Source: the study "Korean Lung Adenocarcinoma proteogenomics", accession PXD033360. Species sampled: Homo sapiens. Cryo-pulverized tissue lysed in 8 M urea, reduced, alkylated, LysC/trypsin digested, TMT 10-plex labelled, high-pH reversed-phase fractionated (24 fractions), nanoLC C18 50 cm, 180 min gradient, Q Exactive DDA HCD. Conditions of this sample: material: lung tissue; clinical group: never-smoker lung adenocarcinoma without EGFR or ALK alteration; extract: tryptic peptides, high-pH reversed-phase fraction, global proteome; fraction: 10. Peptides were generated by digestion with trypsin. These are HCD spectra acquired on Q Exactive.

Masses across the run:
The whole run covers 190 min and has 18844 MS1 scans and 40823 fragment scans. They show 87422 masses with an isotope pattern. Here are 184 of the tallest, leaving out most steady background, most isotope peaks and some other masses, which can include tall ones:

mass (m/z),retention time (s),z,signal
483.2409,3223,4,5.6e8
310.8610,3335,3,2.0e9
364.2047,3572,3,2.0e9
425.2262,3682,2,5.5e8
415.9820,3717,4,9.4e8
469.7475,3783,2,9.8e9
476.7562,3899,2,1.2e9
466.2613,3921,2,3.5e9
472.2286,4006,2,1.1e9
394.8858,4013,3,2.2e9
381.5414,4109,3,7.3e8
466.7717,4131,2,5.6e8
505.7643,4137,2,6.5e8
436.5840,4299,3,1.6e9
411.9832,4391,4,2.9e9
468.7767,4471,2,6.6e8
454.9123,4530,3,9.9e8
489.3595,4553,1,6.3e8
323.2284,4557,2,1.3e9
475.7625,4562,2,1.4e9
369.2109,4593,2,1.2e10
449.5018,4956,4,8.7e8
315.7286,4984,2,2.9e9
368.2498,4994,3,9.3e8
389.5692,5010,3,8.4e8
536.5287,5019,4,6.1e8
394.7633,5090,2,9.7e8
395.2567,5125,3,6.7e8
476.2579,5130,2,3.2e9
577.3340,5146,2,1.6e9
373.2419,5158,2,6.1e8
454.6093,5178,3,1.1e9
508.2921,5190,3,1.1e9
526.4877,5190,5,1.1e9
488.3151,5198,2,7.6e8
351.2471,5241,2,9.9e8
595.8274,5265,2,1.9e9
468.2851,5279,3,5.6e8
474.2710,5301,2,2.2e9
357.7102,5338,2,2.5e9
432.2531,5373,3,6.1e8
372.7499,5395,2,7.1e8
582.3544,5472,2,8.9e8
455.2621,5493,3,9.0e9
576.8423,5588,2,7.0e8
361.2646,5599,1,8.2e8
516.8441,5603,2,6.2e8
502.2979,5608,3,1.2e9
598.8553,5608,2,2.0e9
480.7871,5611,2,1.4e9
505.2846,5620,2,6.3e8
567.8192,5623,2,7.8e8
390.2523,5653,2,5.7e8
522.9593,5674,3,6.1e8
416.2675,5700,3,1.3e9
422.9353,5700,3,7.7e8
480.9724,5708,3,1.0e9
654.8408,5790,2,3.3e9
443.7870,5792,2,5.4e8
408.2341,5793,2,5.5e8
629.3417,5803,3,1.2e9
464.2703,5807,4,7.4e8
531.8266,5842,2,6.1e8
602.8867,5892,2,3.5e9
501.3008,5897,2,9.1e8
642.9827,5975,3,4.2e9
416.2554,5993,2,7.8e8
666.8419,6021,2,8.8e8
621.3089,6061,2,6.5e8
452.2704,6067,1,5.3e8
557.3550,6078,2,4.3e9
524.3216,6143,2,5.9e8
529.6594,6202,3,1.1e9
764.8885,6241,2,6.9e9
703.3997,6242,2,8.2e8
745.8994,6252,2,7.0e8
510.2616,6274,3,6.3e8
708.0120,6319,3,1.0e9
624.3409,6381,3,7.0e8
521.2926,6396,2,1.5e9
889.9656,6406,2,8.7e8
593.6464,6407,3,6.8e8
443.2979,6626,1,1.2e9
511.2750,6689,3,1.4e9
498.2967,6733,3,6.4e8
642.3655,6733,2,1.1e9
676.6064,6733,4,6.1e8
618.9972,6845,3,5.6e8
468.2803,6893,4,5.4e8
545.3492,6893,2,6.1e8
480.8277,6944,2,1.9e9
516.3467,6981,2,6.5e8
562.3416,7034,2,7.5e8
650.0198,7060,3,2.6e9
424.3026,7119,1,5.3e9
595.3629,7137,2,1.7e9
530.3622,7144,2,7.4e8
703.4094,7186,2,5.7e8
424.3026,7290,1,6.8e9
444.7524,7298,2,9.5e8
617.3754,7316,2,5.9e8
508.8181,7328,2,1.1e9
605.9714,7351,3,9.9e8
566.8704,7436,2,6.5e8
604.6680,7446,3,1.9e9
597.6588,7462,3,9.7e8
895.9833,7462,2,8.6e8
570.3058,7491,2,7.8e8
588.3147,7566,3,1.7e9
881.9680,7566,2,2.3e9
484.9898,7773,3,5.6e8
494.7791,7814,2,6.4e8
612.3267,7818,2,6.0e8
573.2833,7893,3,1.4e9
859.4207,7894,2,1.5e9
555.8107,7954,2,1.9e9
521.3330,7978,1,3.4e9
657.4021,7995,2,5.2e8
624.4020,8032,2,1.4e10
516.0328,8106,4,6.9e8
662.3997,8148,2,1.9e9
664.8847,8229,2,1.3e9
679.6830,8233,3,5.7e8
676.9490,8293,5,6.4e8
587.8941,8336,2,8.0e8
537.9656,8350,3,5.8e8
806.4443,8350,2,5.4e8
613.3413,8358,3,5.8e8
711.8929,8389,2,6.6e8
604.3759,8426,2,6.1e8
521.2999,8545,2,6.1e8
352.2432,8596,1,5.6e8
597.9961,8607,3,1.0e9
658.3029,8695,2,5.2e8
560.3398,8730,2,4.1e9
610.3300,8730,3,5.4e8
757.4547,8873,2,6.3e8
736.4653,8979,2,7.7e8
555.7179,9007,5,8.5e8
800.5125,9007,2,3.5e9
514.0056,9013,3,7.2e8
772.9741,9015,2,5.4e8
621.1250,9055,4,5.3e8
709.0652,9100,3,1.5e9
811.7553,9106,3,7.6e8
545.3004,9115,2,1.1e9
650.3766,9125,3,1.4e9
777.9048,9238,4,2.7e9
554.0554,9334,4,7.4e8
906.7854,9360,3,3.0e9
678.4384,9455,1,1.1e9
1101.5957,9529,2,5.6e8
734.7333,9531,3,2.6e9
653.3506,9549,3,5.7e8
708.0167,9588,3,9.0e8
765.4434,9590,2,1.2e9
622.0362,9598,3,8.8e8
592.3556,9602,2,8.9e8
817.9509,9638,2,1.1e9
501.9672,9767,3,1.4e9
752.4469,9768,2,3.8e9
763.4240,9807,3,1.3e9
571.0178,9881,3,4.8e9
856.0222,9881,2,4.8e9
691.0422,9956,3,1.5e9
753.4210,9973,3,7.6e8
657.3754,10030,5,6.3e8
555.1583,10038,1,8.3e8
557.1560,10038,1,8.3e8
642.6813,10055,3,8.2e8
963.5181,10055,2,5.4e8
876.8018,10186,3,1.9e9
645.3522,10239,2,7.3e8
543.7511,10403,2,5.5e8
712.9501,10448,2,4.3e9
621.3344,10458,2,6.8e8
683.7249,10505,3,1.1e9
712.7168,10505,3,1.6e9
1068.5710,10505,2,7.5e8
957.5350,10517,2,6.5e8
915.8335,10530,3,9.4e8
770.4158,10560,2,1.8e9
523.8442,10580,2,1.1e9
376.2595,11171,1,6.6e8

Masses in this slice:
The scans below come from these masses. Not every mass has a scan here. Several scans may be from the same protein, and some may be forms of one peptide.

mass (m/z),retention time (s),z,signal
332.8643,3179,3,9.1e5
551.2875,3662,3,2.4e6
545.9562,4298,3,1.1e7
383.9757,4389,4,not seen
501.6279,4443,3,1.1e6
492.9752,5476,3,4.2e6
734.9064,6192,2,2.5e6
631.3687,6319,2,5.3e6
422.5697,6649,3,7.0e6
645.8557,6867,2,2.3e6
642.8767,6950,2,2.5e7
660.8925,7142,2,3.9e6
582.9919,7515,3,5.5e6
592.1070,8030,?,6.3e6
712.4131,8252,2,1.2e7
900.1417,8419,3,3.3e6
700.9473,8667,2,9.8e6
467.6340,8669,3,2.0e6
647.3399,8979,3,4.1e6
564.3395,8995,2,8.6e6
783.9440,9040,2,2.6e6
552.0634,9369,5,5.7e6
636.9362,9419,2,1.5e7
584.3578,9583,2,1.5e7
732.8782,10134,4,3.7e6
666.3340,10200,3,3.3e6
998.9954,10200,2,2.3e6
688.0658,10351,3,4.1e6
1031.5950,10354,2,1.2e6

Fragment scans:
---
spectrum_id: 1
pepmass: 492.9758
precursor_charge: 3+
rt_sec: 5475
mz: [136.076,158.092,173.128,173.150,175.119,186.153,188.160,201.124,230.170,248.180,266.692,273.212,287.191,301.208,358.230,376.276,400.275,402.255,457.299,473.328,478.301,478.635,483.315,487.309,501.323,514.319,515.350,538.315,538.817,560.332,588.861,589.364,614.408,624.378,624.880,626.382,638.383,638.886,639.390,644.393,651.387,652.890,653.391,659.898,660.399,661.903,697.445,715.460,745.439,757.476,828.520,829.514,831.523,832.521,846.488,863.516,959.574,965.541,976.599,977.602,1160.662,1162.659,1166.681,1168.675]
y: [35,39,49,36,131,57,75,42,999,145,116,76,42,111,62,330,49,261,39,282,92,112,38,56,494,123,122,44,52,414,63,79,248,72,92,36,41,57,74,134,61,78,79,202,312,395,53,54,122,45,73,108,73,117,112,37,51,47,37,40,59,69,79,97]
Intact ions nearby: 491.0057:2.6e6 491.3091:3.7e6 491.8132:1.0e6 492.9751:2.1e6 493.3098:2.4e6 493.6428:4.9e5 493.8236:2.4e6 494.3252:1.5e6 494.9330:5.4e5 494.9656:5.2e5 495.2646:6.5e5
Best hit: (tmt)-ATVLTTERK(tmt)
P(correct): 0.99
Could also be: n/a
Source protein: Pre-mRNA-processing factor 19 (PRPF19, Q9UMS4)
Interpreted peaks: 230.170: tag ion, 266.692: y2++, 273.212: a1+, 301.208: b1+, 376.276: y1+, 402.255: b2+, 473.328: a3+, 483.315: b3-H2O+, 501.323: b3+, 515.350: y2-NH3+, 588.861: y8++, 589.364: y8++ iso1, 614.408: b4+, 644.393: y3-NH3+, 697.445: b5-H2O+, 715.460: b5+, 745.439: y4-NH3+, 846.488: y5-NH3+, 863.516: y5+, 959.574: y6-NH3+, 976.599: y6+, 977.602: y6+ iso1

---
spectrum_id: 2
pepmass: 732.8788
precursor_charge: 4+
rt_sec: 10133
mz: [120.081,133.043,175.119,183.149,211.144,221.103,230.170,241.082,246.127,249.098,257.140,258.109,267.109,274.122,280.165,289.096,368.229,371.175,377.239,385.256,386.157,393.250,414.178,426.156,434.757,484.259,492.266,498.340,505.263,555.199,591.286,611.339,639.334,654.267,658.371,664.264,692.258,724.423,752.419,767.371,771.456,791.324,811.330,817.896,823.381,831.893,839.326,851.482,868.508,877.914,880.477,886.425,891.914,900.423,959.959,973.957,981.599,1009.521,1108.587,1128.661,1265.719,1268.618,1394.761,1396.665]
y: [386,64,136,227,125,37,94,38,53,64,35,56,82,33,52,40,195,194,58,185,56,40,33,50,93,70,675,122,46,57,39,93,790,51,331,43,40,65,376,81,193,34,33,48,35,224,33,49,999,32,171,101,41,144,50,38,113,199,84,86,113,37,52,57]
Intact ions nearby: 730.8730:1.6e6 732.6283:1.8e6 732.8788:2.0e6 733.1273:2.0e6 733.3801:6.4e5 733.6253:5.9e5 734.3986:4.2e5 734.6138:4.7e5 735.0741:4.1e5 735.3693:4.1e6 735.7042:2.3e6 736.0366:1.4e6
Best hit: (tmt)-FDFLQEVC(cam)QHEHFIPLC(cam)LPIR at M+1
P(correct): 0.99
Could also be: n/a
Source protein: Dedicator of cytokinesis protein 10 (DOCK10, Q96BY6)
Interpreted peaks: 120.081: imm. F, 133.043: imm. C(cam), 175.119: y1+, 183.149: int(IP-CO), 211.144: int(IP), 230.170: tag ion, 246.127: int(LC(cam)-CO), 249.098: int(HE-H2O), 258.109: int(QE), 267.109: int(HE), 274.122: int(LC(cam)), 289.096: int(C(cam)Q), 368.229: y3-NH3+, 371.175: int(PLC(cam)), 377.239: b1+, 385.256: y3+, 414.178: int(EHF), 426.156: int(C(cam)QH), 434.757: y7++, 484.259: int(IPLC(cam)), 492.266: b2+, 498.340: y4+, 555.199: int(C(cam)QHE), 611.339: a3+, 639.334: b3+, 658.371: y5+, 724.423: a4+, 752.419: b4+, 767.371: b10++, 771.456: y6+, 823.381: b11-NH3++, 831.893: b11++, 851.482: y7-NH3+, 868.508: y7+, 880.477: b5+, 891.914: b12-NH3++, 900.423: b12++, 973.957: b13++, 981.599: y8+, 1009.521: b6+, 1108.587: b7+, 1128.661: y9+, 1265.719: y10+, 1268.618: b8+, 1394.761: y11+

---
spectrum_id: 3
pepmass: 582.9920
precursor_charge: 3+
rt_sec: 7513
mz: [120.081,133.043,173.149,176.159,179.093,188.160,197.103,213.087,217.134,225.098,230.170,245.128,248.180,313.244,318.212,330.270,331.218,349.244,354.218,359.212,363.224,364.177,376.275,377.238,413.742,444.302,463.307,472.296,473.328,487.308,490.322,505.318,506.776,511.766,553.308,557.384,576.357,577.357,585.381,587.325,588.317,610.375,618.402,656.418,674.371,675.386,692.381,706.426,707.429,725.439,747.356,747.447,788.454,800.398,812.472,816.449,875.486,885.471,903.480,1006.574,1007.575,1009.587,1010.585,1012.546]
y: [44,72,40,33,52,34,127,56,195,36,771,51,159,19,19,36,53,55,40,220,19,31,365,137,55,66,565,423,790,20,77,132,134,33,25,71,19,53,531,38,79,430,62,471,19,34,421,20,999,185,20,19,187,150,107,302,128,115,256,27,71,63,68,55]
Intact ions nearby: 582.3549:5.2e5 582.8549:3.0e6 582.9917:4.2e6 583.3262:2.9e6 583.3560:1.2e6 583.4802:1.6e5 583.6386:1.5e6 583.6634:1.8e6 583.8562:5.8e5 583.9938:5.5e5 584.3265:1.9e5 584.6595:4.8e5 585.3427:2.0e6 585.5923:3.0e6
Best hit: (tmt)-ELLAC(cam)SHPFSK(tmt)
P(correct): 0.99
Could also be: n/a
Source protein: Beta-adrenergic receptor kinase 1 (GRK2, P25098)
Interpreted peaks: 120.081: imm. F, 133.043: imm. C(cam), 197.103: int(SH-CO), 217.134: int(PF-CO), 225.098: int(SH), 230.170: tag ion, 245.128: int(PF), 331.218: a1+, 354.218: y4++, 359.212: b1+, 376.275: y1+, 413.742: y5-H2O++, 444.302: a2+, 463.307: y2+, 472.296: b2+, 511.766: b7-H2O++, 557.384: a3+, 585.381: b3+, 610.375: y3+, 656.418: b4+, 707.429: y4+, 788.454: a5+, 816.449: b5+, 875.486: a6+, 885.471: b6-H2O+, 903.480: b6+

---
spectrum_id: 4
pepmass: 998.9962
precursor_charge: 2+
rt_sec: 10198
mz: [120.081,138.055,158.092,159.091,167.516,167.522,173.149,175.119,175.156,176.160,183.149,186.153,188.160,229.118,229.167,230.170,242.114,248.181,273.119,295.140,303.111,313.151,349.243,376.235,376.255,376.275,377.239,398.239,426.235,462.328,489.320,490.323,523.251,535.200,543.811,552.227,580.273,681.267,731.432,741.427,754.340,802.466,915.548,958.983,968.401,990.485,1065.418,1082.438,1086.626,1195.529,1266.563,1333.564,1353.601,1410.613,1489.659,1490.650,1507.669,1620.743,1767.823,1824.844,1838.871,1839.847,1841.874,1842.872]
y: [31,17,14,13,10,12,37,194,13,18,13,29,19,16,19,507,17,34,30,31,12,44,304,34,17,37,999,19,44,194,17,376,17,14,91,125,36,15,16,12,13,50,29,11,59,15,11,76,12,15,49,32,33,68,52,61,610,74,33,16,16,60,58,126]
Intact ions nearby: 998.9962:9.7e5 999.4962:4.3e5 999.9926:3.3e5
Best hit: (tmt)-FIPGSALNGMVEMMDR
P(correct): 0.99
Could also be: n/a
Source protein: Isoleucine--tRNA ligase, mitochondrial (IARS2, Q9NSE4)
Interpreted peaks: 120.081: imm. F, 158.092: y1-NH3+, 175.119: y1+, 229.118: int(VE), 230.170: tag ion, 242.114: int(PGS), 273.119: y2-NH3+, 303.111: int(NGM), 313.151: int(PGSA), 349.243: a1+, 377.239: b1+, 426.235: int(PGSAL), 462.328: a2+, 490.323: b2+, 535.200: y4-NH3+, 552.227: y4+, 681.267: y5+, 731.432: b5+, 754.340: y14++, 802.466: b6+, 915.548: b7+, 968.401: y8+, 990.485: prec-NH3++, 1065.418: y9-NH3+, 1082.438: y9+, 1086.626: b9+, 1195.529: y10+, 1266.563: y11+, 1353.601: y12+, 1410.613: y13+, 1489.659: y14-H2O+, 1490.650: y14-NH3+, 1507.669: y14+, 1620.743: y15+

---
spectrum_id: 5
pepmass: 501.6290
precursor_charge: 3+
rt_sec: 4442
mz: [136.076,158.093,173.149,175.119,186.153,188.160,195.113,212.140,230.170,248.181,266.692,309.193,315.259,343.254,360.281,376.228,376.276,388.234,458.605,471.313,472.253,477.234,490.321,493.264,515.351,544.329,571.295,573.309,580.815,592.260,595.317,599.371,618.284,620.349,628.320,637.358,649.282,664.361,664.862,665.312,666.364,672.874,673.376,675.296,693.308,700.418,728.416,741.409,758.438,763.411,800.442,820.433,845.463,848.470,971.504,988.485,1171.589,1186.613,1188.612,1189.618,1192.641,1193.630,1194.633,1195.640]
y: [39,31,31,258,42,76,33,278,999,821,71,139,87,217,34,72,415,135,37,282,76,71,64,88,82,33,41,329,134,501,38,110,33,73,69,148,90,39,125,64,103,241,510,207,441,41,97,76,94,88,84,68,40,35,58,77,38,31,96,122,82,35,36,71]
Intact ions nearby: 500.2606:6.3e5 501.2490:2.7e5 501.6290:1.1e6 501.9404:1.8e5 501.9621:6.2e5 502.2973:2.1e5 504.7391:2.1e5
Best hit: (tmt)-LQQENERK(tmt)
P(correct): 0.85
Could also be: n/a
Source protein: cAMP-dependent protein kinase type II-beta regulatory subunit (PRKAR2B, P31323)
Interpreted peaks: 230.170: tag ion, 266.692: y2++, 315.259: a1+, 343.254: b1+, 376.276: y1+, 388.234: y4++, 471.313: b2+, 515.351: y2-NH3+, 580.815: y7++, 599.371: b3+, 700.418: a4+, 728.416: b4+, 758.438: y4-NH3+, 971.504: b6+

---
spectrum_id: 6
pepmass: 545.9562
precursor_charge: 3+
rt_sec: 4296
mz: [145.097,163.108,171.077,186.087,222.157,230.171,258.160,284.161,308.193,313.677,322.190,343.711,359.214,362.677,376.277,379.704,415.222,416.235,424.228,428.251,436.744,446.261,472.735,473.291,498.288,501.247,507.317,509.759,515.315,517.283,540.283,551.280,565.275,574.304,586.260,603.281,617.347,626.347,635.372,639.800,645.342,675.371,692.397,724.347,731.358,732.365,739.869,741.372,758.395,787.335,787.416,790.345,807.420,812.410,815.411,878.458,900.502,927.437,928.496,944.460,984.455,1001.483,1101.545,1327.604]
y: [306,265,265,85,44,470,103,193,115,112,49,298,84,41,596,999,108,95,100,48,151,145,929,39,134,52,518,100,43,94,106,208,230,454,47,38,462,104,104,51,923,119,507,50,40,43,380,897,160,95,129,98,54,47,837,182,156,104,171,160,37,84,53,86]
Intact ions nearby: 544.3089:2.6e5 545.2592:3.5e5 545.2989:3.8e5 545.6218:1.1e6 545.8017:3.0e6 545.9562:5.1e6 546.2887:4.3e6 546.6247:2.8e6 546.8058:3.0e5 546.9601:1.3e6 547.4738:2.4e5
Best hit: (tmt)-ERQDADGQMK(tmt)
P(correct): 0.99
Could also be: n/a
Source protein: Rho-associated protein kinase 2 (ROCK2, O75116)
Interpreted peaks: 186.087: int(GQ), 230.171: tag ion, 258.160: b2++, 313.677: b3-NH3++, 322.190: b3++, 359.214: b1+, 376.277: y1+, 379.704: b4++, 415.222: b5++, 472.735: b6++, 498.288: b2-NH3+, 501.247: b7++, 507.317: y2+, 515.315: b2+, 540.283: prec-NH3+++, 565.275: b8++, 626.347: b3-NH3+, 635.372: y3+, 675.371: y4-NH3+, 692.397: y4+, 741.372: b4-NH3+, 758.395: b4+, 807.420: y5+, 812.410: b5-NH3+, 878.458: y6+, 927.437: b6-NH3+, 944.460: b6+, 984.455: b7-NH3+, 1001.483: b7+

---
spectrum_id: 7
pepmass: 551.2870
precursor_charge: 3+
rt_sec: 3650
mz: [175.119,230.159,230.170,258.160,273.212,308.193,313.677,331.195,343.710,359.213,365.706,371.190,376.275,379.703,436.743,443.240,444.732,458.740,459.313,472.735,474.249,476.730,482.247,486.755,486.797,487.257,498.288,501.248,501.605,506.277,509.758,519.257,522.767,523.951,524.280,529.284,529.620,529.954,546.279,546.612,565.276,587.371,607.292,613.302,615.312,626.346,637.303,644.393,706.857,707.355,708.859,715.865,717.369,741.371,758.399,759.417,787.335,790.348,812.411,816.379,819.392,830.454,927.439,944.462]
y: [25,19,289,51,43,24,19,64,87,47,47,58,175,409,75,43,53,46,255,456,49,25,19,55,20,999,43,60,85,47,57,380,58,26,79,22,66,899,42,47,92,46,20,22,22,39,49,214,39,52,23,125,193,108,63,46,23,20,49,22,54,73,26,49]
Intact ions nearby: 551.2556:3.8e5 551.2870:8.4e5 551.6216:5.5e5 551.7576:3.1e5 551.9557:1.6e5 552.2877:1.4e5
Relative to scan 6, this peptide measures about 15.99 Da heavier. Shared peaks include that scan's b2++, b4+, b4++, b6+, b6++, b7++, b8++ and y1+.
Best hit: (tmt)-ERQDADGQM(ox)K(tmt)
P(correct): 0.99
Could also be: n/a
Source protein: Rho-associated protein kinase 2 (ROCK2, O75116)
Interpreted peaks: 230.170: tag ion, 258.160: b2++, 313.677: b3-NH3++, 359.213: b1+, 371.190: b4-NH3++, 376.275: y1+, 379.703: b4++, 459.313: y2-CH4SO+, 472.735: b6++, 498.288: b2-NH3+, 501.248: b7++, 529.954: prec-CH4SO+++, 565.276: b8++, 587.371: y3-CH4SO+, 626.346: b3-NH3+, 644.393: y4-CH4SO+, 741.371: b4-NH3+, 758.399: b4+, 759.417: y5-CH4SO+, 812.411: b5-NH3+, 830.454: y6-CH4SO+, 927.439: b6-NH3+, 944.462: b6+

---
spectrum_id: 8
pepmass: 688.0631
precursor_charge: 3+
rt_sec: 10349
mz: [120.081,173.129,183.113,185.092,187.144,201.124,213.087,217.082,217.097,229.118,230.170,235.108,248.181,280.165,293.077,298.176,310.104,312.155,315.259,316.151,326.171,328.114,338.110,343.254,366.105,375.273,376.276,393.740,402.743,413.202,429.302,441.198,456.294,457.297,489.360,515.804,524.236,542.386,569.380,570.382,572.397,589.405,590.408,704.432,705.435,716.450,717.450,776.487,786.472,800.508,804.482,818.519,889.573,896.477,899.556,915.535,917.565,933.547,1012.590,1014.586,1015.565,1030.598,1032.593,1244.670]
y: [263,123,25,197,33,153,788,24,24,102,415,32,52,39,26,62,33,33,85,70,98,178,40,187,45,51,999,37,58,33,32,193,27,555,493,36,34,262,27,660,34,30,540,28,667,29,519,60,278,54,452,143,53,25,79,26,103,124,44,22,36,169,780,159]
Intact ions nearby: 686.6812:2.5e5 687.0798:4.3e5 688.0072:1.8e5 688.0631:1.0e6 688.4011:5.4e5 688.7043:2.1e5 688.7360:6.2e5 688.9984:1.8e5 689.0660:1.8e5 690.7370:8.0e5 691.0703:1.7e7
Best hit: (tmt)-LNLFSLDPDIDTLK(tmt)
P(correct): 0.99
Could also be: n/a
Source protein: Dedicator of cytokinesis protein 10 (DOCK10, Q96BY6)
Interpreted peaks: 120.081: imm. F, 173.129: int(SL-CO), 183.113: int(SL-H2O), 185.092: int(DP-CO), 201.124: int(SL), 213.087: int(DP), 217.082: int(DT), 217.097: int(FS-H2O), 229.118: int(LD), 230.170: tag ion, 235.108: int(FS), 315.259: a1+, 316.151: int(SLD), 326.171: int(LDP), 328.114: int(DPD), 343.254: b1+, 376.276: y1+, 413.202: int(SLDP), 429.302: a2+, 441.198: int(LDPD), 457.297: b2+, 489.360: y2+, 515.804: y7++, 542.386: a3+, 570.382: b3+, 572.397: y3-H2O+, 590.408: y3+, 705.435: y4+, 717.450: b4+, 776.487: a5+, 786.472: b5-H2O+, 800.508: y5-H2O+, 804.482: b5+, 818.519: y5+, 889.573: a6+, 899.556: b6-H2O+, 915.535: y6-H2O+, 917.565: b6+, 933.547: y6+, 1012.590: y7-H2O+, 1014.586: b7-H2O+, 1015.565: b7-NH3+, 1030.598: y7+, 1032.593: b7+, 1244.670: b9+

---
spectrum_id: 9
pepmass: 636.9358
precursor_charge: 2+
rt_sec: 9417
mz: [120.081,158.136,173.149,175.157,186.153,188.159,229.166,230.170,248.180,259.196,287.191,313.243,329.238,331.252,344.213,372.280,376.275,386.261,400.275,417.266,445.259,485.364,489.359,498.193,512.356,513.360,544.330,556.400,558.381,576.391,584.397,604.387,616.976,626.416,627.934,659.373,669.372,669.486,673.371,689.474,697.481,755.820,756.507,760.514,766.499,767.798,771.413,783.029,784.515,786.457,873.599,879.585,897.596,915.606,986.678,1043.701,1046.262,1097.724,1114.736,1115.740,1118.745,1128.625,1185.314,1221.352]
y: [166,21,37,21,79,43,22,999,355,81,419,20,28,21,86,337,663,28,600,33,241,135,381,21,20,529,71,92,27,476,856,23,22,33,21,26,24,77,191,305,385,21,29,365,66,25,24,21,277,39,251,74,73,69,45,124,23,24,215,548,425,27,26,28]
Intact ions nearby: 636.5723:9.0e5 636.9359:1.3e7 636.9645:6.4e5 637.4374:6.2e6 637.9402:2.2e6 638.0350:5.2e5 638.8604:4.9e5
Best hit: (tmt)-GLLALSLK(tmt)
P(correct): 0.99
Could also be: n/a
Source protein: Synaptotagmin-like protein 1 (SYTL1, Q8IYJ3)
Interpreted peaks: 230.170: tag ion, 259.196: a1+, 287.191: b1+, 372.280: a2+, 376.275: y1+, 400.275: b2+, 485.364: a3+, 489.359: y2+, 513.360: b3+, 556.400: a4+, 558.381: y3-H2O+, 576.391: y3+, 584.397: b4+, 627.934: prec-H2O++, 669.486: a5+, 689.474: y4+, 697.481: b5+, 760.514: y5+, 766.499: b6-H2O+, 784.515: b6+, 873.599: y6+, 879.585: b7-H2O+, 897.596: b7+, 986.678: y7+

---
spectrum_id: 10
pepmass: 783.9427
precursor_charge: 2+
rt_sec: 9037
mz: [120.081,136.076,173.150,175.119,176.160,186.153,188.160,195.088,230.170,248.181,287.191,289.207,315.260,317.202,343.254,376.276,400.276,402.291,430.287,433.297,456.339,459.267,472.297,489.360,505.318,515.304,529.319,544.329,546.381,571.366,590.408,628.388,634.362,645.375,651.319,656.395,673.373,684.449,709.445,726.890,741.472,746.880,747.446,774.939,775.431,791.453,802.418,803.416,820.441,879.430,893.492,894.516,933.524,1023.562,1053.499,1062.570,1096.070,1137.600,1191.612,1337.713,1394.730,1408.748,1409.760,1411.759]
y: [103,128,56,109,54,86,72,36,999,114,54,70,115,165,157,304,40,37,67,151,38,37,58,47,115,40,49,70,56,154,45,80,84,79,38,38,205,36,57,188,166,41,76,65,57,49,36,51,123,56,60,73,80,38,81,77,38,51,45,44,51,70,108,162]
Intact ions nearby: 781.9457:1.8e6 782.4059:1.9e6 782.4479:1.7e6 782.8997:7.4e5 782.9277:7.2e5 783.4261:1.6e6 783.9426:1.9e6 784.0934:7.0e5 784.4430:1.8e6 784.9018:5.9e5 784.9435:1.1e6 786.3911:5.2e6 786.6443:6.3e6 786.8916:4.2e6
Best hit: (tmt)-SLNEFLEEK(tmt)
P(correct): 0.99
Could also be: n/a
Source protein: Cytoplasmic dynein 2 heavy chain 1 (DYNC2H1, Q8NCM8)
Interpreted peaks: 120.081: imm. F, 230.170: tag ion, 289.207: a1+, 317.202: b1+, 376.276: y1+, 402.291: a2+, 430.287: b2+, 505.318: y2+, 544.329: b3+, 634.362: y3+, 645.375: a4+, 673.373: b4+, 747.446: y4+, 774.939: prec-H2O++, 775.431: prec-NH3++, 803.416: b5-NH3+, 820.441: b5+, 894.516: y5+, 933.524: b6+, 1023.562: y6+, 1062.570: b7+, 1137.600: y7+, 1191.612: b8+

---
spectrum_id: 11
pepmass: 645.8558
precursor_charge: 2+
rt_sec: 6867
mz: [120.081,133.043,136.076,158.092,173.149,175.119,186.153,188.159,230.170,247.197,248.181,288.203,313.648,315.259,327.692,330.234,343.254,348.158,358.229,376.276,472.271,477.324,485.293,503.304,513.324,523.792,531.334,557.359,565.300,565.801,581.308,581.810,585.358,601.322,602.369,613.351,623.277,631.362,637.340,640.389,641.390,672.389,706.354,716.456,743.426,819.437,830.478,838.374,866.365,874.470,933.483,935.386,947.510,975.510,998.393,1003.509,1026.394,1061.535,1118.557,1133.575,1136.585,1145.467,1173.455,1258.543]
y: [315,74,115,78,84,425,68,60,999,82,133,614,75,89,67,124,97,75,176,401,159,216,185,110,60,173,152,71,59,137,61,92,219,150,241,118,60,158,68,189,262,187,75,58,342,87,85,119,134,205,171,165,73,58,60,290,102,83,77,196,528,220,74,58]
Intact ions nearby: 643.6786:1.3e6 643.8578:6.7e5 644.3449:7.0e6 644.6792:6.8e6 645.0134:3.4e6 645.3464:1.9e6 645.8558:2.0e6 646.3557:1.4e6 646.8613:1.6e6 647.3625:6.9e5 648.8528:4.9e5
Best hit: (tmt)-QNLSAMEIR
P(correct): 0.99
Could also be: n/a
Source protein: Isoleucine--tRNA ligase, mitochondrial (IARS2, Q9NSE4)
Interpreted peaks: 158.092: y1-NH3+, 175.119: y1+, 230.170: tag ion, 288.203: y2+, 330.234: a1+, 358.229: b1+, 472.271: b2+, 557.359: a3+, 585.358: b3+, 637.340: prec-NH3++, 672.389: b4+, 706.354: y6+, 743.426: b5+, 819.437: y7+, 874.470: b6+, 933.483: y8+, 975.510: a7+, 1003.509: b7+

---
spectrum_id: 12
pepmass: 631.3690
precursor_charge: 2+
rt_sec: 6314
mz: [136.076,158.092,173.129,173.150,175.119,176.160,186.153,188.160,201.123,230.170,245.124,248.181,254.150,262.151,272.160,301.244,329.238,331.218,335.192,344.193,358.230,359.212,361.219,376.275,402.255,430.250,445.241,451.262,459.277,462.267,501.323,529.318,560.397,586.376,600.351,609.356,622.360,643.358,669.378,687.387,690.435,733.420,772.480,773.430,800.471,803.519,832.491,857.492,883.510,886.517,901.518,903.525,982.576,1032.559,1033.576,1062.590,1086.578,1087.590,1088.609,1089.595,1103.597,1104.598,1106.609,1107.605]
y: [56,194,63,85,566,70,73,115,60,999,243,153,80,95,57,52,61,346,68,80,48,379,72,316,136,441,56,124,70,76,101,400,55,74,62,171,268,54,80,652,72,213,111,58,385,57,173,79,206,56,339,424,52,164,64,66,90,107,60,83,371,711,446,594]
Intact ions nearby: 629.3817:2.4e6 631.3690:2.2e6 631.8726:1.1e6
Best hit: (tmt)-EAVTGITVSR
P(correct): 0.99
Could also be: n/a
Source protein: Protein FAN (NSMAF, Q92636)
Interpreted peaks: 158.092: y1-NH3+, 173.129: int(VT-CO), 175.119: y1+, 201.123: int(VT), 230.170: tag ion, 245.124: y2-NH3+, 254.150: int(AVT-H2O), 262.151: y2+, 272.160: int(AVT), 331.218: a1+, 344.193: y3-NH3+, 359.212: b1+, 361.219: y3+, 402.255: a2+, 430.250: b2+, 445.241: y4-NH3+, 462.267: y4+, 501.323: a3+, 529.318: b3+, 622.360: prec-H2O++, 669.378: b5-H2O+, 687.387: b5+, 733.420: y7+, 772.480: a6+, 800.471: b6+, 832.491: y8+, 883.510: b7-H2O+, 901.518: b7+, 903.525: y9+, 982.576: b8-H2O+

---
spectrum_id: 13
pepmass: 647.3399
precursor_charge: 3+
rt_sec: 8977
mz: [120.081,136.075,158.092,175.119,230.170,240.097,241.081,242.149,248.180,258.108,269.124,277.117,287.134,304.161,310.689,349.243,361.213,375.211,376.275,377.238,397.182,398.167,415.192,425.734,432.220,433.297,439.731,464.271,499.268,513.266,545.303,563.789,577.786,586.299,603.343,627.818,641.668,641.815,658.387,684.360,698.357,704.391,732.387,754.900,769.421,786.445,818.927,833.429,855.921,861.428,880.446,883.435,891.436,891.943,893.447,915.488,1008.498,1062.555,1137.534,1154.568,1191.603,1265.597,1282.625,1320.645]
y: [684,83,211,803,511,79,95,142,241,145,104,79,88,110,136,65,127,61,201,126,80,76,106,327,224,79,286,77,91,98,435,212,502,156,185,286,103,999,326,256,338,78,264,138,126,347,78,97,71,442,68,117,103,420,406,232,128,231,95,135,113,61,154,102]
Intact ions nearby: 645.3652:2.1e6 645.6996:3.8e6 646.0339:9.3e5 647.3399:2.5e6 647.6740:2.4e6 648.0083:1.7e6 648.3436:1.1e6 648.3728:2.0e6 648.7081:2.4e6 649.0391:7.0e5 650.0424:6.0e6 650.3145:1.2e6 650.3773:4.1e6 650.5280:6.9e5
Best hit: (tmt)-FSREEFEQILQER
P(correct): 0.99
Could also be: n/a
Source protein: Rab-interacting lysosomal protein (RILP, Q96NA2)
Interpreted peaks: 120.081: imm. F, 158.092: y1-NH3+, 175.119: y1+, 230.170: tag ion, 240.097: int(EQ-H2O), 242.149: int(QI), 258.108: int(EQ), 277.117: int(EF), 287.134: y2-NH3+, 304.161: y2+, 310.689: b3++, 349.243: a1+, 375.211: b4++, 377.238: b1+, 415.192: y3-NH3+, 432.220: y3+, 439.731: b5++, 464.271: b2+, 513.266: b6++, 545.303: y4+, 577.786: b7++, 603.343: b3-NH3+, 641.668: prec-NH3+++, 641.815: b8++, 658.387: y5+, 698.357: b9++, 732.387: b4-NH3+, 754.900: b10++, 769.421: y6-NH3+, 786.445: y6+, 818.927: b11++, 861.428: b5-NH3+, 915.488: y7+, 1008.498: b6-NH3+, 1062.555: y8+, 1137.534: b7-NH3+, 1154.568: b7+, 1191.603: y9+, 1265.597: b8-NH3+, 1282.625: b8+, 1320.645: y10+

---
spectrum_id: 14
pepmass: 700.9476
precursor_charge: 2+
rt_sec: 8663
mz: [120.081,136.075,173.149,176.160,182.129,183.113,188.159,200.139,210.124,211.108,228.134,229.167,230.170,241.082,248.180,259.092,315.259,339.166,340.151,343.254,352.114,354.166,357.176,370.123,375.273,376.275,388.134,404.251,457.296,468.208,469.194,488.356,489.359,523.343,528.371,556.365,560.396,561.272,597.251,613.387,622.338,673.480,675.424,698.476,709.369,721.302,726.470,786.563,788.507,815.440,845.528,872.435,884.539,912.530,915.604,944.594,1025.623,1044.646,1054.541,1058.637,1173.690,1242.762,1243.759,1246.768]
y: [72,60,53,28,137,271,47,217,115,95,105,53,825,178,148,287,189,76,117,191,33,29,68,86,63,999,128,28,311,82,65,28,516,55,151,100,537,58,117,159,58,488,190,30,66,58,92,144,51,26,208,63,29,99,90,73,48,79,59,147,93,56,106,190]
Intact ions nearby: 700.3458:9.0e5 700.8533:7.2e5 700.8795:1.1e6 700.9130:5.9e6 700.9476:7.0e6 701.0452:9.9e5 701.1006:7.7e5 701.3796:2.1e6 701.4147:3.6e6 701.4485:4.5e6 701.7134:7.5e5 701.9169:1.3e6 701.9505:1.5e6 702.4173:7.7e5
Best hit: (tmt)-INVGIGEIK(tmt)
P(correct): 0.99
Could also be: n/a
Source protein: Protein wntless homolog (WLS, Q5T9L3)
Interpreted peaks: 228.134: int(GIG), 230.170: tag ion, 315.259: a1+, 343.254: b1+, 357.176: int(GIGE), 376.275: y1+, 457.296: b2+, 489.359: y2+, 528.371: a3+, 556.365: b3+, 613.387: b4+, 675.424: y4+, 698.476: a5+, 726.470: b5+, 788.507: y5+, 845.528: y6+, 884.539: a7+, 912.530: b7+, 944.594: y7+, 1025.623: b8+, 1058.637: y8+

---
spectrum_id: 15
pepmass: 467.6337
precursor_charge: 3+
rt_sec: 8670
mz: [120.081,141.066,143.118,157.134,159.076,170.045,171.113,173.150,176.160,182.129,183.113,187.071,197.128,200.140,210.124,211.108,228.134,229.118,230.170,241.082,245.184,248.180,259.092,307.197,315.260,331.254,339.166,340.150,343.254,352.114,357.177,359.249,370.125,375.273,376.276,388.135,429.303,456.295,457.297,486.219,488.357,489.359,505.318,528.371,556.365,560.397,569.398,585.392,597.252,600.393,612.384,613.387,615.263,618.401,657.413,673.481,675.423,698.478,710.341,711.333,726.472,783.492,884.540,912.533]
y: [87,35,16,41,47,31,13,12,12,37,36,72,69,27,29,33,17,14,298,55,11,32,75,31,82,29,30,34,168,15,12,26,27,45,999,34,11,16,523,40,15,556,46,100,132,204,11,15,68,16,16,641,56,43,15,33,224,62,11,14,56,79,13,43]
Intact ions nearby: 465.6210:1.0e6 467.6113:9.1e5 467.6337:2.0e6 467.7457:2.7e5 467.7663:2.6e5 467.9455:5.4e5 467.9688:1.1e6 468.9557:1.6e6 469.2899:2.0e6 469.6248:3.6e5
Same neutral mass as scan 14, in a different charge state and at about the same time. Recurring here: that scan's b2+, b3+, b4+, b5+, b7+, y1+, y2+ and y4+.
Best hit: (tmt)-INVGIGEIK(tmt)
P(correct): 0.99
Could also be: n/a
Source protein: Protein wntless homolog (WLS, Q5T9L3)
Interpreted peaks: 143.118: int(GI-CO), 159.076: int(GE-CO), 171.113: int(GI), 187.071: int(GE), 228.134: int(GIG), 230.170: tag ion, 245.184: y2++, 315.260: a1+, 343.254: b1+, 357.177: int(GIGE), 359.249: y1-NH3+, 376.276: y1+, 429.303: a2+, 457.297: b2+, 489.359: y2+, 528.371: a3+, 556.365: b3+, 585.392: a4+, 600.393: y3-H2O+, 613.387: b4+, 618.401: y3+, 657.413: y4-H2O+, 675.423: y4+, 698.478: a5+, 726.472: b5+, 783.492: b6+, 884.540: a7+, 912.533: b7+

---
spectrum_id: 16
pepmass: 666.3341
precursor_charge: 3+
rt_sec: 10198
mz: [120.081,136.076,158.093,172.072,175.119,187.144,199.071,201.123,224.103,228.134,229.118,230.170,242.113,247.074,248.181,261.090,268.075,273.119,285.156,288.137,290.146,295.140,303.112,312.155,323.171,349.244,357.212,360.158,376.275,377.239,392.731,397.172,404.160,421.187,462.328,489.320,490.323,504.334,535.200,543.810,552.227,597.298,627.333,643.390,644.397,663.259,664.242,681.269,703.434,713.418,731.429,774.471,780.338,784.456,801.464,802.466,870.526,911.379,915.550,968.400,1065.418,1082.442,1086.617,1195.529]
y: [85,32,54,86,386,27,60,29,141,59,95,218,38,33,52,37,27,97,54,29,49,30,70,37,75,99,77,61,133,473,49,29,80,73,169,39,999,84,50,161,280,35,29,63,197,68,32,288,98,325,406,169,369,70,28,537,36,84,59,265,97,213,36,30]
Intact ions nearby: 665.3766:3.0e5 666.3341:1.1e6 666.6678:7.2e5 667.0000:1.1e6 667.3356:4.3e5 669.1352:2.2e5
The same neutral mass as scan 4, at another charge and at about the same time. Recurring here: scan 4's b7+, b9+, y1+, y4+, y5+, y8+, y9+ and y10+.
Best hit: (tmt)-FIPGSALNGMVEMMDR
P(correct): 0.99
Could also be: n/a
Source protein: Isoleucine--tRNA ligase, mitochondrial (IARS2, Q9NSE4)
Interpreted peaks: 120.081: imm. F, 158.093: y1-NH3+, 172.072: int(NG), 175.119: y1+, 201.123: int(VE-CO), 224.103: int(PGS-H2O), 228.134: int(LN), 229.118: int(VE), 230.170: tag ion, 242.113: int(PGS), 247.074: int(MD), 261.090: int(EM), 273.119: y2-NH3+, 285.156: int(LNG), 288.137: int(GMV), 290.146: y2+, 303.112: int(NGM), 349.244: a1+, 360.158: int(MVE), 377.239: b1+, 404.160: y3-NH3+, 421.187: y3+, 462.328: a2+, 490.323: b2+, 535.200: y4-NH3+, 552.227: y4+, 644.397: b4+, 663.259: y5-H2O+, 664.242: y5-NH3+, 681.269: y5+, 703.434: a5+, 713.418: b5-H2O+, 731.429: b5+, 774.471: a6+, 780.338: y6+, 784.456: b6-H2O+, 802.466: b6+, 911.379: y7+, 915.550: b7+, 968.400: y8+, 1065.418: y9-NH3+, 1082.442: y9+, 1086.617: b9+, 1195.529: y10+

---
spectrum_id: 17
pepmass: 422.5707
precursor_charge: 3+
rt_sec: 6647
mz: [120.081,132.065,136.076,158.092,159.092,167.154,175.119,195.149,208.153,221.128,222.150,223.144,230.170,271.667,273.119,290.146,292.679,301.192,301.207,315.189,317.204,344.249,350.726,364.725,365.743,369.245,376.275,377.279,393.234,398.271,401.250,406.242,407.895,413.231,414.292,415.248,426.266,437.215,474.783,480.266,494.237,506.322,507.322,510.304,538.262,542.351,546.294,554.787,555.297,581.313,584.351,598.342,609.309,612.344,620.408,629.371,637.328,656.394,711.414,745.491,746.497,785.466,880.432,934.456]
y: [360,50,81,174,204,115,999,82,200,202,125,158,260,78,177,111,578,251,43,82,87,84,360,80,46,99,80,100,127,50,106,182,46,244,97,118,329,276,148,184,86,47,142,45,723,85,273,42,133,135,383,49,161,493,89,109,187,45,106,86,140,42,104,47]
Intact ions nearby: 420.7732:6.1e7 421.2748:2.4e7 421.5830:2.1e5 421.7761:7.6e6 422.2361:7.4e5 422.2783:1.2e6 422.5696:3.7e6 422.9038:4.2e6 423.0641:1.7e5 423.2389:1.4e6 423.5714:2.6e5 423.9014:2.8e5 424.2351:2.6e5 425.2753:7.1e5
Best hit: (tmt)-RGWVTFDR
P(correct): 0.99
Could also be: n/a
Source protein: Serrate RNA effector molecule homolog (SRRT, Q9BXP5)
Interpreted peaks: 120.081: imm. F, 158.092: y1-NH3+, 159.092: imm. W, 175.119: y1+, 222.150: b2++, 230.170: tag ion, 273.119: y2-NH3+, 290.146: y2+, 315.189: b3++, 364.725: b4++, 406.242: b5-H2O++, 415.248: b5++, 426.266: b2-NH3+, 437.215: y3+, 480.266: b6-NH3++, 538.262: y4+, 546.294: b7++, 612.344: b3-NH3+, 629.371: b3+, 637.328: y5+, 711.414: b4-NH3+, 880.432: y7+

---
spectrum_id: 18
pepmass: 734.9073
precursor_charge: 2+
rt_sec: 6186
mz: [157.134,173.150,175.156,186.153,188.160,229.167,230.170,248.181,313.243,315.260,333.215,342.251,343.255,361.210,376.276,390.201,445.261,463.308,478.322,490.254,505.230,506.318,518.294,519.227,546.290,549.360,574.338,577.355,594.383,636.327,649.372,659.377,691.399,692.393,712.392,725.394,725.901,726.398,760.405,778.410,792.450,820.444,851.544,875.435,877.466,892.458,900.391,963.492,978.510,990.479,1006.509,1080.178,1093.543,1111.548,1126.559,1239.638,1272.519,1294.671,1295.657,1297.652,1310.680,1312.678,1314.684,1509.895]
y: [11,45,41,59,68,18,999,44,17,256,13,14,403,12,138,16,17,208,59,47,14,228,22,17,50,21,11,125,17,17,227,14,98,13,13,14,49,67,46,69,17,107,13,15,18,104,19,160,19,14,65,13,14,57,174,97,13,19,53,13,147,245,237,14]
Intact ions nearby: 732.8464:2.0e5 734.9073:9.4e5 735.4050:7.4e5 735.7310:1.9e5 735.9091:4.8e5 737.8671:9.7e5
Best hit: (tmt)-LYANEGESK(tmt)
P(correct): 0.99
Could also be: n/a
Source protein: Rho-associated protein kinase 2 (ROCK2, O75116)
Interpreted peaks: 230.170: tag ion, 315.260: a1+, 343.255: b1+, 376.276: y1+, 463.308: y2+, 478.322: a2+, 506.318: b2+, 549.360: a3+, 574.338: y3-H2O+, 577.355: b3+, 649.372: y4+, 691.399: b4+, 725.901: prec-H2O++, 726.398: prec-NH3++, 760.405: y5-H2O+, 778.410: y5+, 792.450: a5+, 820.444: b5+, 875.435: y6-NH3+, 877.466: b6+, 892.458: y6+, 963.492: y7+, 978.510: a7+, 1006.509: b7+, 1093.543: b8+, 1126.559: y8+

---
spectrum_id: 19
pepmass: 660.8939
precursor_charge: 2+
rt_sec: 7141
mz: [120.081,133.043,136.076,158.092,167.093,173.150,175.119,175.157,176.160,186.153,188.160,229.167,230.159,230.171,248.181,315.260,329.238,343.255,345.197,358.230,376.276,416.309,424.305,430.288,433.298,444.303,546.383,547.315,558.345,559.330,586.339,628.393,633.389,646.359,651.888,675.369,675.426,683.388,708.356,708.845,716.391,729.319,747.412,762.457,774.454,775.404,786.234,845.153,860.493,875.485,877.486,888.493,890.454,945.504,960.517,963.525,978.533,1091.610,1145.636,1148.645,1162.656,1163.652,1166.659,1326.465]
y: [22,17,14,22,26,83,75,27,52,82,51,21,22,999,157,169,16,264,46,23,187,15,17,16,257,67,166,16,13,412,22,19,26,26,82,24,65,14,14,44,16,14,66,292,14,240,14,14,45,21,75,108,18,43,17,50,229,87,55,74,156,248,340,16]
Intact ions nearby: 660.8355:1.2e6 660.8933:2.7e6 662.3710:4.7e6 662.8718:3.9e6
Best hit: (tmt)-LTDSELGK(tmt)
P(correct): 0.99
Could also be: n/a
Source protein: Vacuolar protein sorting-associated protein 54 (VPS54, Q9P1Q0)
Interpreted peaks: 230.171: tag ion, 315.260: a1+, 343.255: b1+, 376.276: y1+, 416.309: a2+, 433.298: y2+, 444.303: b2+, 546.383: y3+, 559.330: b3+, 646.359: b4+, 651.888: prec-H2O++, 675.426: y4+, 747.412: a5+, 762.457: y5+, 775.404: b5+, 860.493: a6+, 877.486: y6+, 888.493: b6+, 945.504: b7+, 960.517: y7-H2O+, 978.533: y7+

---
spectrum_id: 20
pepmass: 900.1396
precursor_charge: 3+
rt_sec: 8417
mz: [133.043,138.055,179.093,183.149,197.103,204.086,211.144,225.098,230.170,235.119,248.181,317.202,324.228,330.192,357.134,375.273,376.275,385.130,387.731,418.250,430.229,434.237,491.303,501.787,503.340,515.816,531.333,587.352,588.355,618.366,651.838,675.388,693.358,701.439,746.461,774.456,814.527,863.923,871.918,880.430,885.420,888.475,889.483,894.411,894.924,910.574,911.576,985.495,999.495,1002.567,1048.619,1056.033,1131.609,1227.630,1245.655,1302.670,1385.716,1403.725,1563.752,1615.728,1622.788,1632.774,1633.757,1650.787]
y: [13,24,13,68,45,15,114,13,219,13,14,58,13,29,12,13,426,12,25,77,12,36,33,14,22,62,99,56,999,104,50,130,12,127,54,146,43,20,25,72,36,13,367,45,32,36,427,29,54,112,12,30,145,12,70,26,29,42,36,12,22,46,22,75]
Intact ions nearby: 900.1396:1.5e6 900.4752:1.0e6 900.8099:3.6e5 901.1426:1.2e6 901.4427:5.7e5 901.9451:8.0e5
Best hit: (tmt)-STLSGVDLENGTC(cam)SHPLIPDK(tmt)
P(correct): 0.99
Could also be: n/a
Source protein: Isoleucine--tRNA ligase, mitochondrial (IARS2, Q9NSE4)
Interpreted peaks: 133.043: imm. C(cam), 183.149: int(PL-CO), 197.103: int(SH-CO), 211.144: int(PL), 225.098: int(SH), 230.170: tag ion, 235.119: int(HP), 317.202: b1+, 324.228: int(PLI), 376.275: y1+, 385.130: int(C(cam)SH), 418.250: b2+, 491.303: y2+, 503.340: a3+, 515.816: y7-H2O++, 531.333: b3+, 588.355: y3+, 618.366: b4+, 675.388: b5+, 701.439: y4+, 746.461: a6+, 774.456: b6+, 814.527: y5+, 885.420: b15-H2O++, 889.483: b7+, 911.576: y6+, 999.495: b17++, 1002.567: b8+, 1056.033: b18++, 1131.609: b9+, 1245.655: b10+, 1302.670: b11+, 1385.716: b12-H2O+, 1403.725: b12+, 1563.752: b13+, 1622.788: a14+, 1632.774: b14-H2O+, 1633.757: b14-NH3+, 1650.787: b14+

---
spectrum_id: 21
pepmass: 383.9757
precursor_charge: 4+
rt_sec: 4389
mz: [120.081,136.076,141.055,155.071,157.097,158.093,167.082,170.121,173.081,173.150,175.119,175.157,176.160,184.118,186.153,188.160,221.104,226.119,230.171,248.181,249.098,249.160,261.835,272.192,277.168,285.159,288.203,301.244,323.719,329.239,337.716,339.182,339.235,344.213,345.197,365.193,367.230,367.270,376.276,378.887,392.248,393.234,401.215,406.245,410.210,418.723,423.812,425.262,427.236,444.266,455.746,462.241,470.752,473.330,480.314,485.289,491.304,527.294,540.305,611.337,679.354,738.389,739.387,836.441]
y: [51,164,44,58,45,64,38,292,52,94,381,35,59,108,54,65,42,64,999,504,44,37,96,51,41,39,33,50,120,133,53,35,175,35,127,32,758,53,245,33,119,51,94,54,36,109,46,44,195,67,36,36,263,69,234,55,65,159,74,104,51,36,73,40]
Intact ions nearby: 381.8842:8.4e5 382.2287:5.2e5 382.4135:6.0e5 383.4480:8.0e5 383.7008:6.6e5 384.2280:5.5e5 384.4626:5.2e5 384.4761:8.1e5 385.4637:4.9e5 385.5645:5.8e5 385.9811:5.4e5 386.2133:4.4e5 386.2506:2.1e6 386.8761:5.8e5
Best hit: (tmt)-HLLSPQRAPER
P(correct): 0.98
Could also be: n/a
Source protein: Laminin subunit alpha-2 (LAMA2, P24043)
Interpreted peaks: 158.093: y1-NH3+, 175.119: y1+, 184.118: b1++, 230.171: tag ion, 285.159: y7+++, 339.235: a1+, 367.230: b1+, 401.215: y3+, 418.723: y7-NH3++, 427.236: y7++, 444.266: b6-H2O++, 462.241: y8-NH3++, 470.752: y8++, 480.314: b2+, 527.294: y9++, 679.354: int(PQRAPE), 739.387: y6-NH3+, 836.441: y7-NH3+

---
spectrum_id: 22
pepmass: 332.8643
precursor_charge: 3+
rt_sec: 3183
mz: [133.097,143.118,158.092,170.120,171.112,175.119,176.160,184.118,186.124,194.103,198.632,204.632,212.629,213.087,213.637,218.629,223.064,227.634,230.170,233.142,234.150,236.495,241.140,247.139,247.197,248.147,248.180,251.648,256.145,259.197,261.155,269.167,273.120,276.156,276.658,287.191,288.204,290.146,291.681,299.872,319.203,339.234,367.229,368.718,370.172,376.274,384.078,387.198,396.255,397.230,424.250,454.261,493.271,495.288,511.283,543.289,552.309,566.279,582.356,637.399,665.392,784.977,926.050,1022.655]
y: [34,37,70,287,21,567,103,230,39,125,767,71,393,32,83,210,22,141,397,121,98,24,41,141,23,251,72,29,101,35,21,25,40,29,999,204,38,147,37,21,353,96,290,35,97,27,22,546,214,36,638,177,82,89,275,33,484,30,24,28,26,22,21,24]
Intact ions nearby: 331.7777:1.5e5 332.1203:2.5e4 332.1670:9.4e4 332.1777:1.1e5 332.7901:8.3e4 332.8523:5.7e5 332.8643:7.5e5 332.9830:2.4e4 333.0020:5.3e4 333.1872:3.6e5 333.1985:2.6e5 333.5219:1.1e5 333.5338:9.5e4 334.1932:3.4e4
Best hit: (tmt)-HGSPGRR at M+1
P(correct): 0.30
Could also be: n/a
Source protein: Protein phosphatase 1 regulatory subunit 35 (PPP1R35, Q8TAP8), if the peptide is right
Interpreted peaks: 158.092: y1-NH3+, 175.119: y1+, 184.118: b1++, 212.629: b2++, 230.170: tag ion, 247.139: b3-H2O++, 256.145: b3++, 339.234: a1+, 367.229: b1+, 396.255: a2+, 424.250: b2+, 493.271: b3-H2O+, 511.283: b3+

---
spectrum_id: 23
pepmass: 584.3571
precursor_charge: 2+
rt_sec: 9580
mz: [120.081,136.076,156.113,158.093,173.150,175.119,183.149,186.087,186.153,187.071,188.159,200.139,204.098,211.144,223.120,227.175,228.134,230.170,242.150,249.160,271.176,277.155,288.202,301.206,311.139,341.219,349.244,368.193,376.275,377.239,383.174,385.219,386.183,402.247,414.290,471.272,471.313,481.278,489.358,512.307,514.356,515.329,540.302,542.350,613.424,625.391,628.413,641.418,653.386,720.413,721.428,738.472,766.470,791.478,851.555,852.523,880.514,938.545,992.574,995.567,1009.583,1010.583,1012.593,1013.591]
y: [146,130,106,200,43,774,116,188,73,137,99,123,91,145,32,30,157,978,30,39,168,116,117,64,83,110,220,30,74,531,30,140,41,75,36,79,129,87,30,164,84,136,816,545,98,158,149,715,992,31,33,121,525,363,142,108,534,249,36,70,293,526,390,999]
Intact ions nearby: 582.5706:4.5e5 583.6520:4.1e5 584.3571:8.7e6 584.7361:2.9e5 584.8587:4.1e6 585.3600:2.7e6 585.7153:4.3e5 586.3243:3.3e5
Best hit: (tmt)-FYLLNIR
P(correct): 0.99
Could also be: n/a
Source protein: Protein wntless homolog (WLS, Q5T9L3)
Interpreted peaks: 120.081: imm. F, 136.076: imm. Y, 158.093: y1-NH3+, 175.119: y1+, 200.139: int(LN-CO), 227.175: int(LL), 228.134: int(LN), 230.170: tag ion, 249.160: int(YL-CO), 271.176: y2-NH3+, 277.155: int(YL), 288.202: y2+, 341.219: int(LLN), 349.244: a1+, 377.239: b1+, 385.219: y3-NH3+, 402.247: y3+, 512.307: a2+, 515.329: y4+, 540.302: b2+, 625.391: a3+, 628.413: y5+, 653.386: b3+, 738.472: a4+, 766.470: b4+, 791.478: y6+, 852.523: a5+, 880.514: b5+

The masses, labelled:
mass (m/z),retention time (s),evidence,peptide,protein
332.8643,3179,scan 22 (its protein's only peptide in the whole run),(tmt)-HGSPGRR at M+1 (only a guess),"PPP1R35, if the peptide is right (rests on one peptide)"
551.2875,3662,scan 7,(tmt)-ERQDADGQM(ox)K(tmt),ROCK2
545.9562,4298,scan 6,(tmt)-ERQDADGQMK(tmt),ROCK2
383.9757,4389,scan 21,(tmt)-HLLSPQRAPER,LAMA2
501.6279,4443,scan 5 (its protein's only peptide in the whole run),(tmt)-LQQENERK(tmt),PRKAR2B (rests on one peptide)
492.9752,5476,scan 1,(tmt)-ATVLTTERK(tmt),PRPF19
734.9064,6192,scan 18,(tmt)-LYANEGESK(tmt),ROCK2
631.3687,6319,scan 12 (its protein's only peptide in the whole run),(tmt)-EAVTGITVSR,NSMAF (rests on one peptide)
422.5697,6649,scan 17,(tmt)-RGWVTFDR,SRRT
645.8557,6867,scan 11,(tmt)-QNLSAMEIR,IARS2
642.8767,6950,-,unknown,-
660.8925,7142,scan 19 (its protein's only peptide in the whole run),(tmt)-LTDSELGK(tmt),VPS54 (rests on one peptide)
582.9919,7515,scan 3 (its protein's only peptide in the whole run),(tmt)-ELLAC(cam)SHPFSK(tmt),GRK2 (rests on one peptide)
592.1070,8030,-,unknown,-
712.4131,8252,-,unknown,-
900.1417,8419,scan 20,(tmt)-STLSGVDLENGTC(cam)SHPLIPDK(tmt),IARS2
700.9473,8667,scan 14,(tmt)-INVGIGEIK(tmt),WLS
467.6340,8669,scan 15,(tmt)-INVGIGEIK(tmt),WLS
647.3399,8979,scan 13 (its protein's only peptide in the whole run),(tmt)-FSREEFEQILQER,RILP (rests on one peptide)
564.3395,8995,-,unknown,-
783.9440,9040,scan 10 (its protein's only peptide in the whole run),(tmt)-SLNEFLEEK(tmt),DYNC2H1 (rests on one peptide)
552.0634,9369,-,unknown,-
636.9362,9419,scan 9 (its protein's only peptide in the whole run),(tmt)-GLLALSLK(tmt),SYTL1 (rests on one peptide)
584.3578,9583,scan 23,(tmt)-FYLLNIR,WLS
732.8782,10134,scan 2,(tmt)-FDFLQEVC(cam)QHEHFIPLC(cam)LPIR at M+1,DOCK10
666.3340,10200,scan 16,(tmt)-FIPGSALNGMVEMMDR,IARS2
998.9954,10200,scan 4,(tmt)-FIPGSALNGMVEMMDR,IARS2
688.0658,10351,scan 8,(tmt)-LNLFSLDPDIDTLK(tmt),DOCK10
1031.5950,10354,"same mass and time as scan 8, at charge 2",(tmt)-LNLFSLDPDIDTLK(tmt),DOCK10

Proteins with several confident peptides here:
- Scans 2 and 8: 2 peptides of Dedicator of cytokinesis protein 10 (DOCK10, Q96BY6). These scans cover residues 357-370 and 1096-1116 of its 2186 residues.
- Scans 4, 11, 16 and 20: 3 peptides of Isoleucine--tRNA ligase, mitochondrial (IARS2, Q9NSE4). These scans cover residues 173-181, 352-372 and 501-516 of its 1012 residues.
- Scans 6, 7 and 18: 2 peptides of Rho-associated protein kinase 2 (ROCK2, O75116). These scans cover residues 851-860 and 1231-1239 of its 1388 residues.
- Scans 14, 15 and 23: 2 peptides of Protein wntless homolog (WLS, Q5T9L3). These scans cover residues 194-200 and 209-217 of its 541 residues.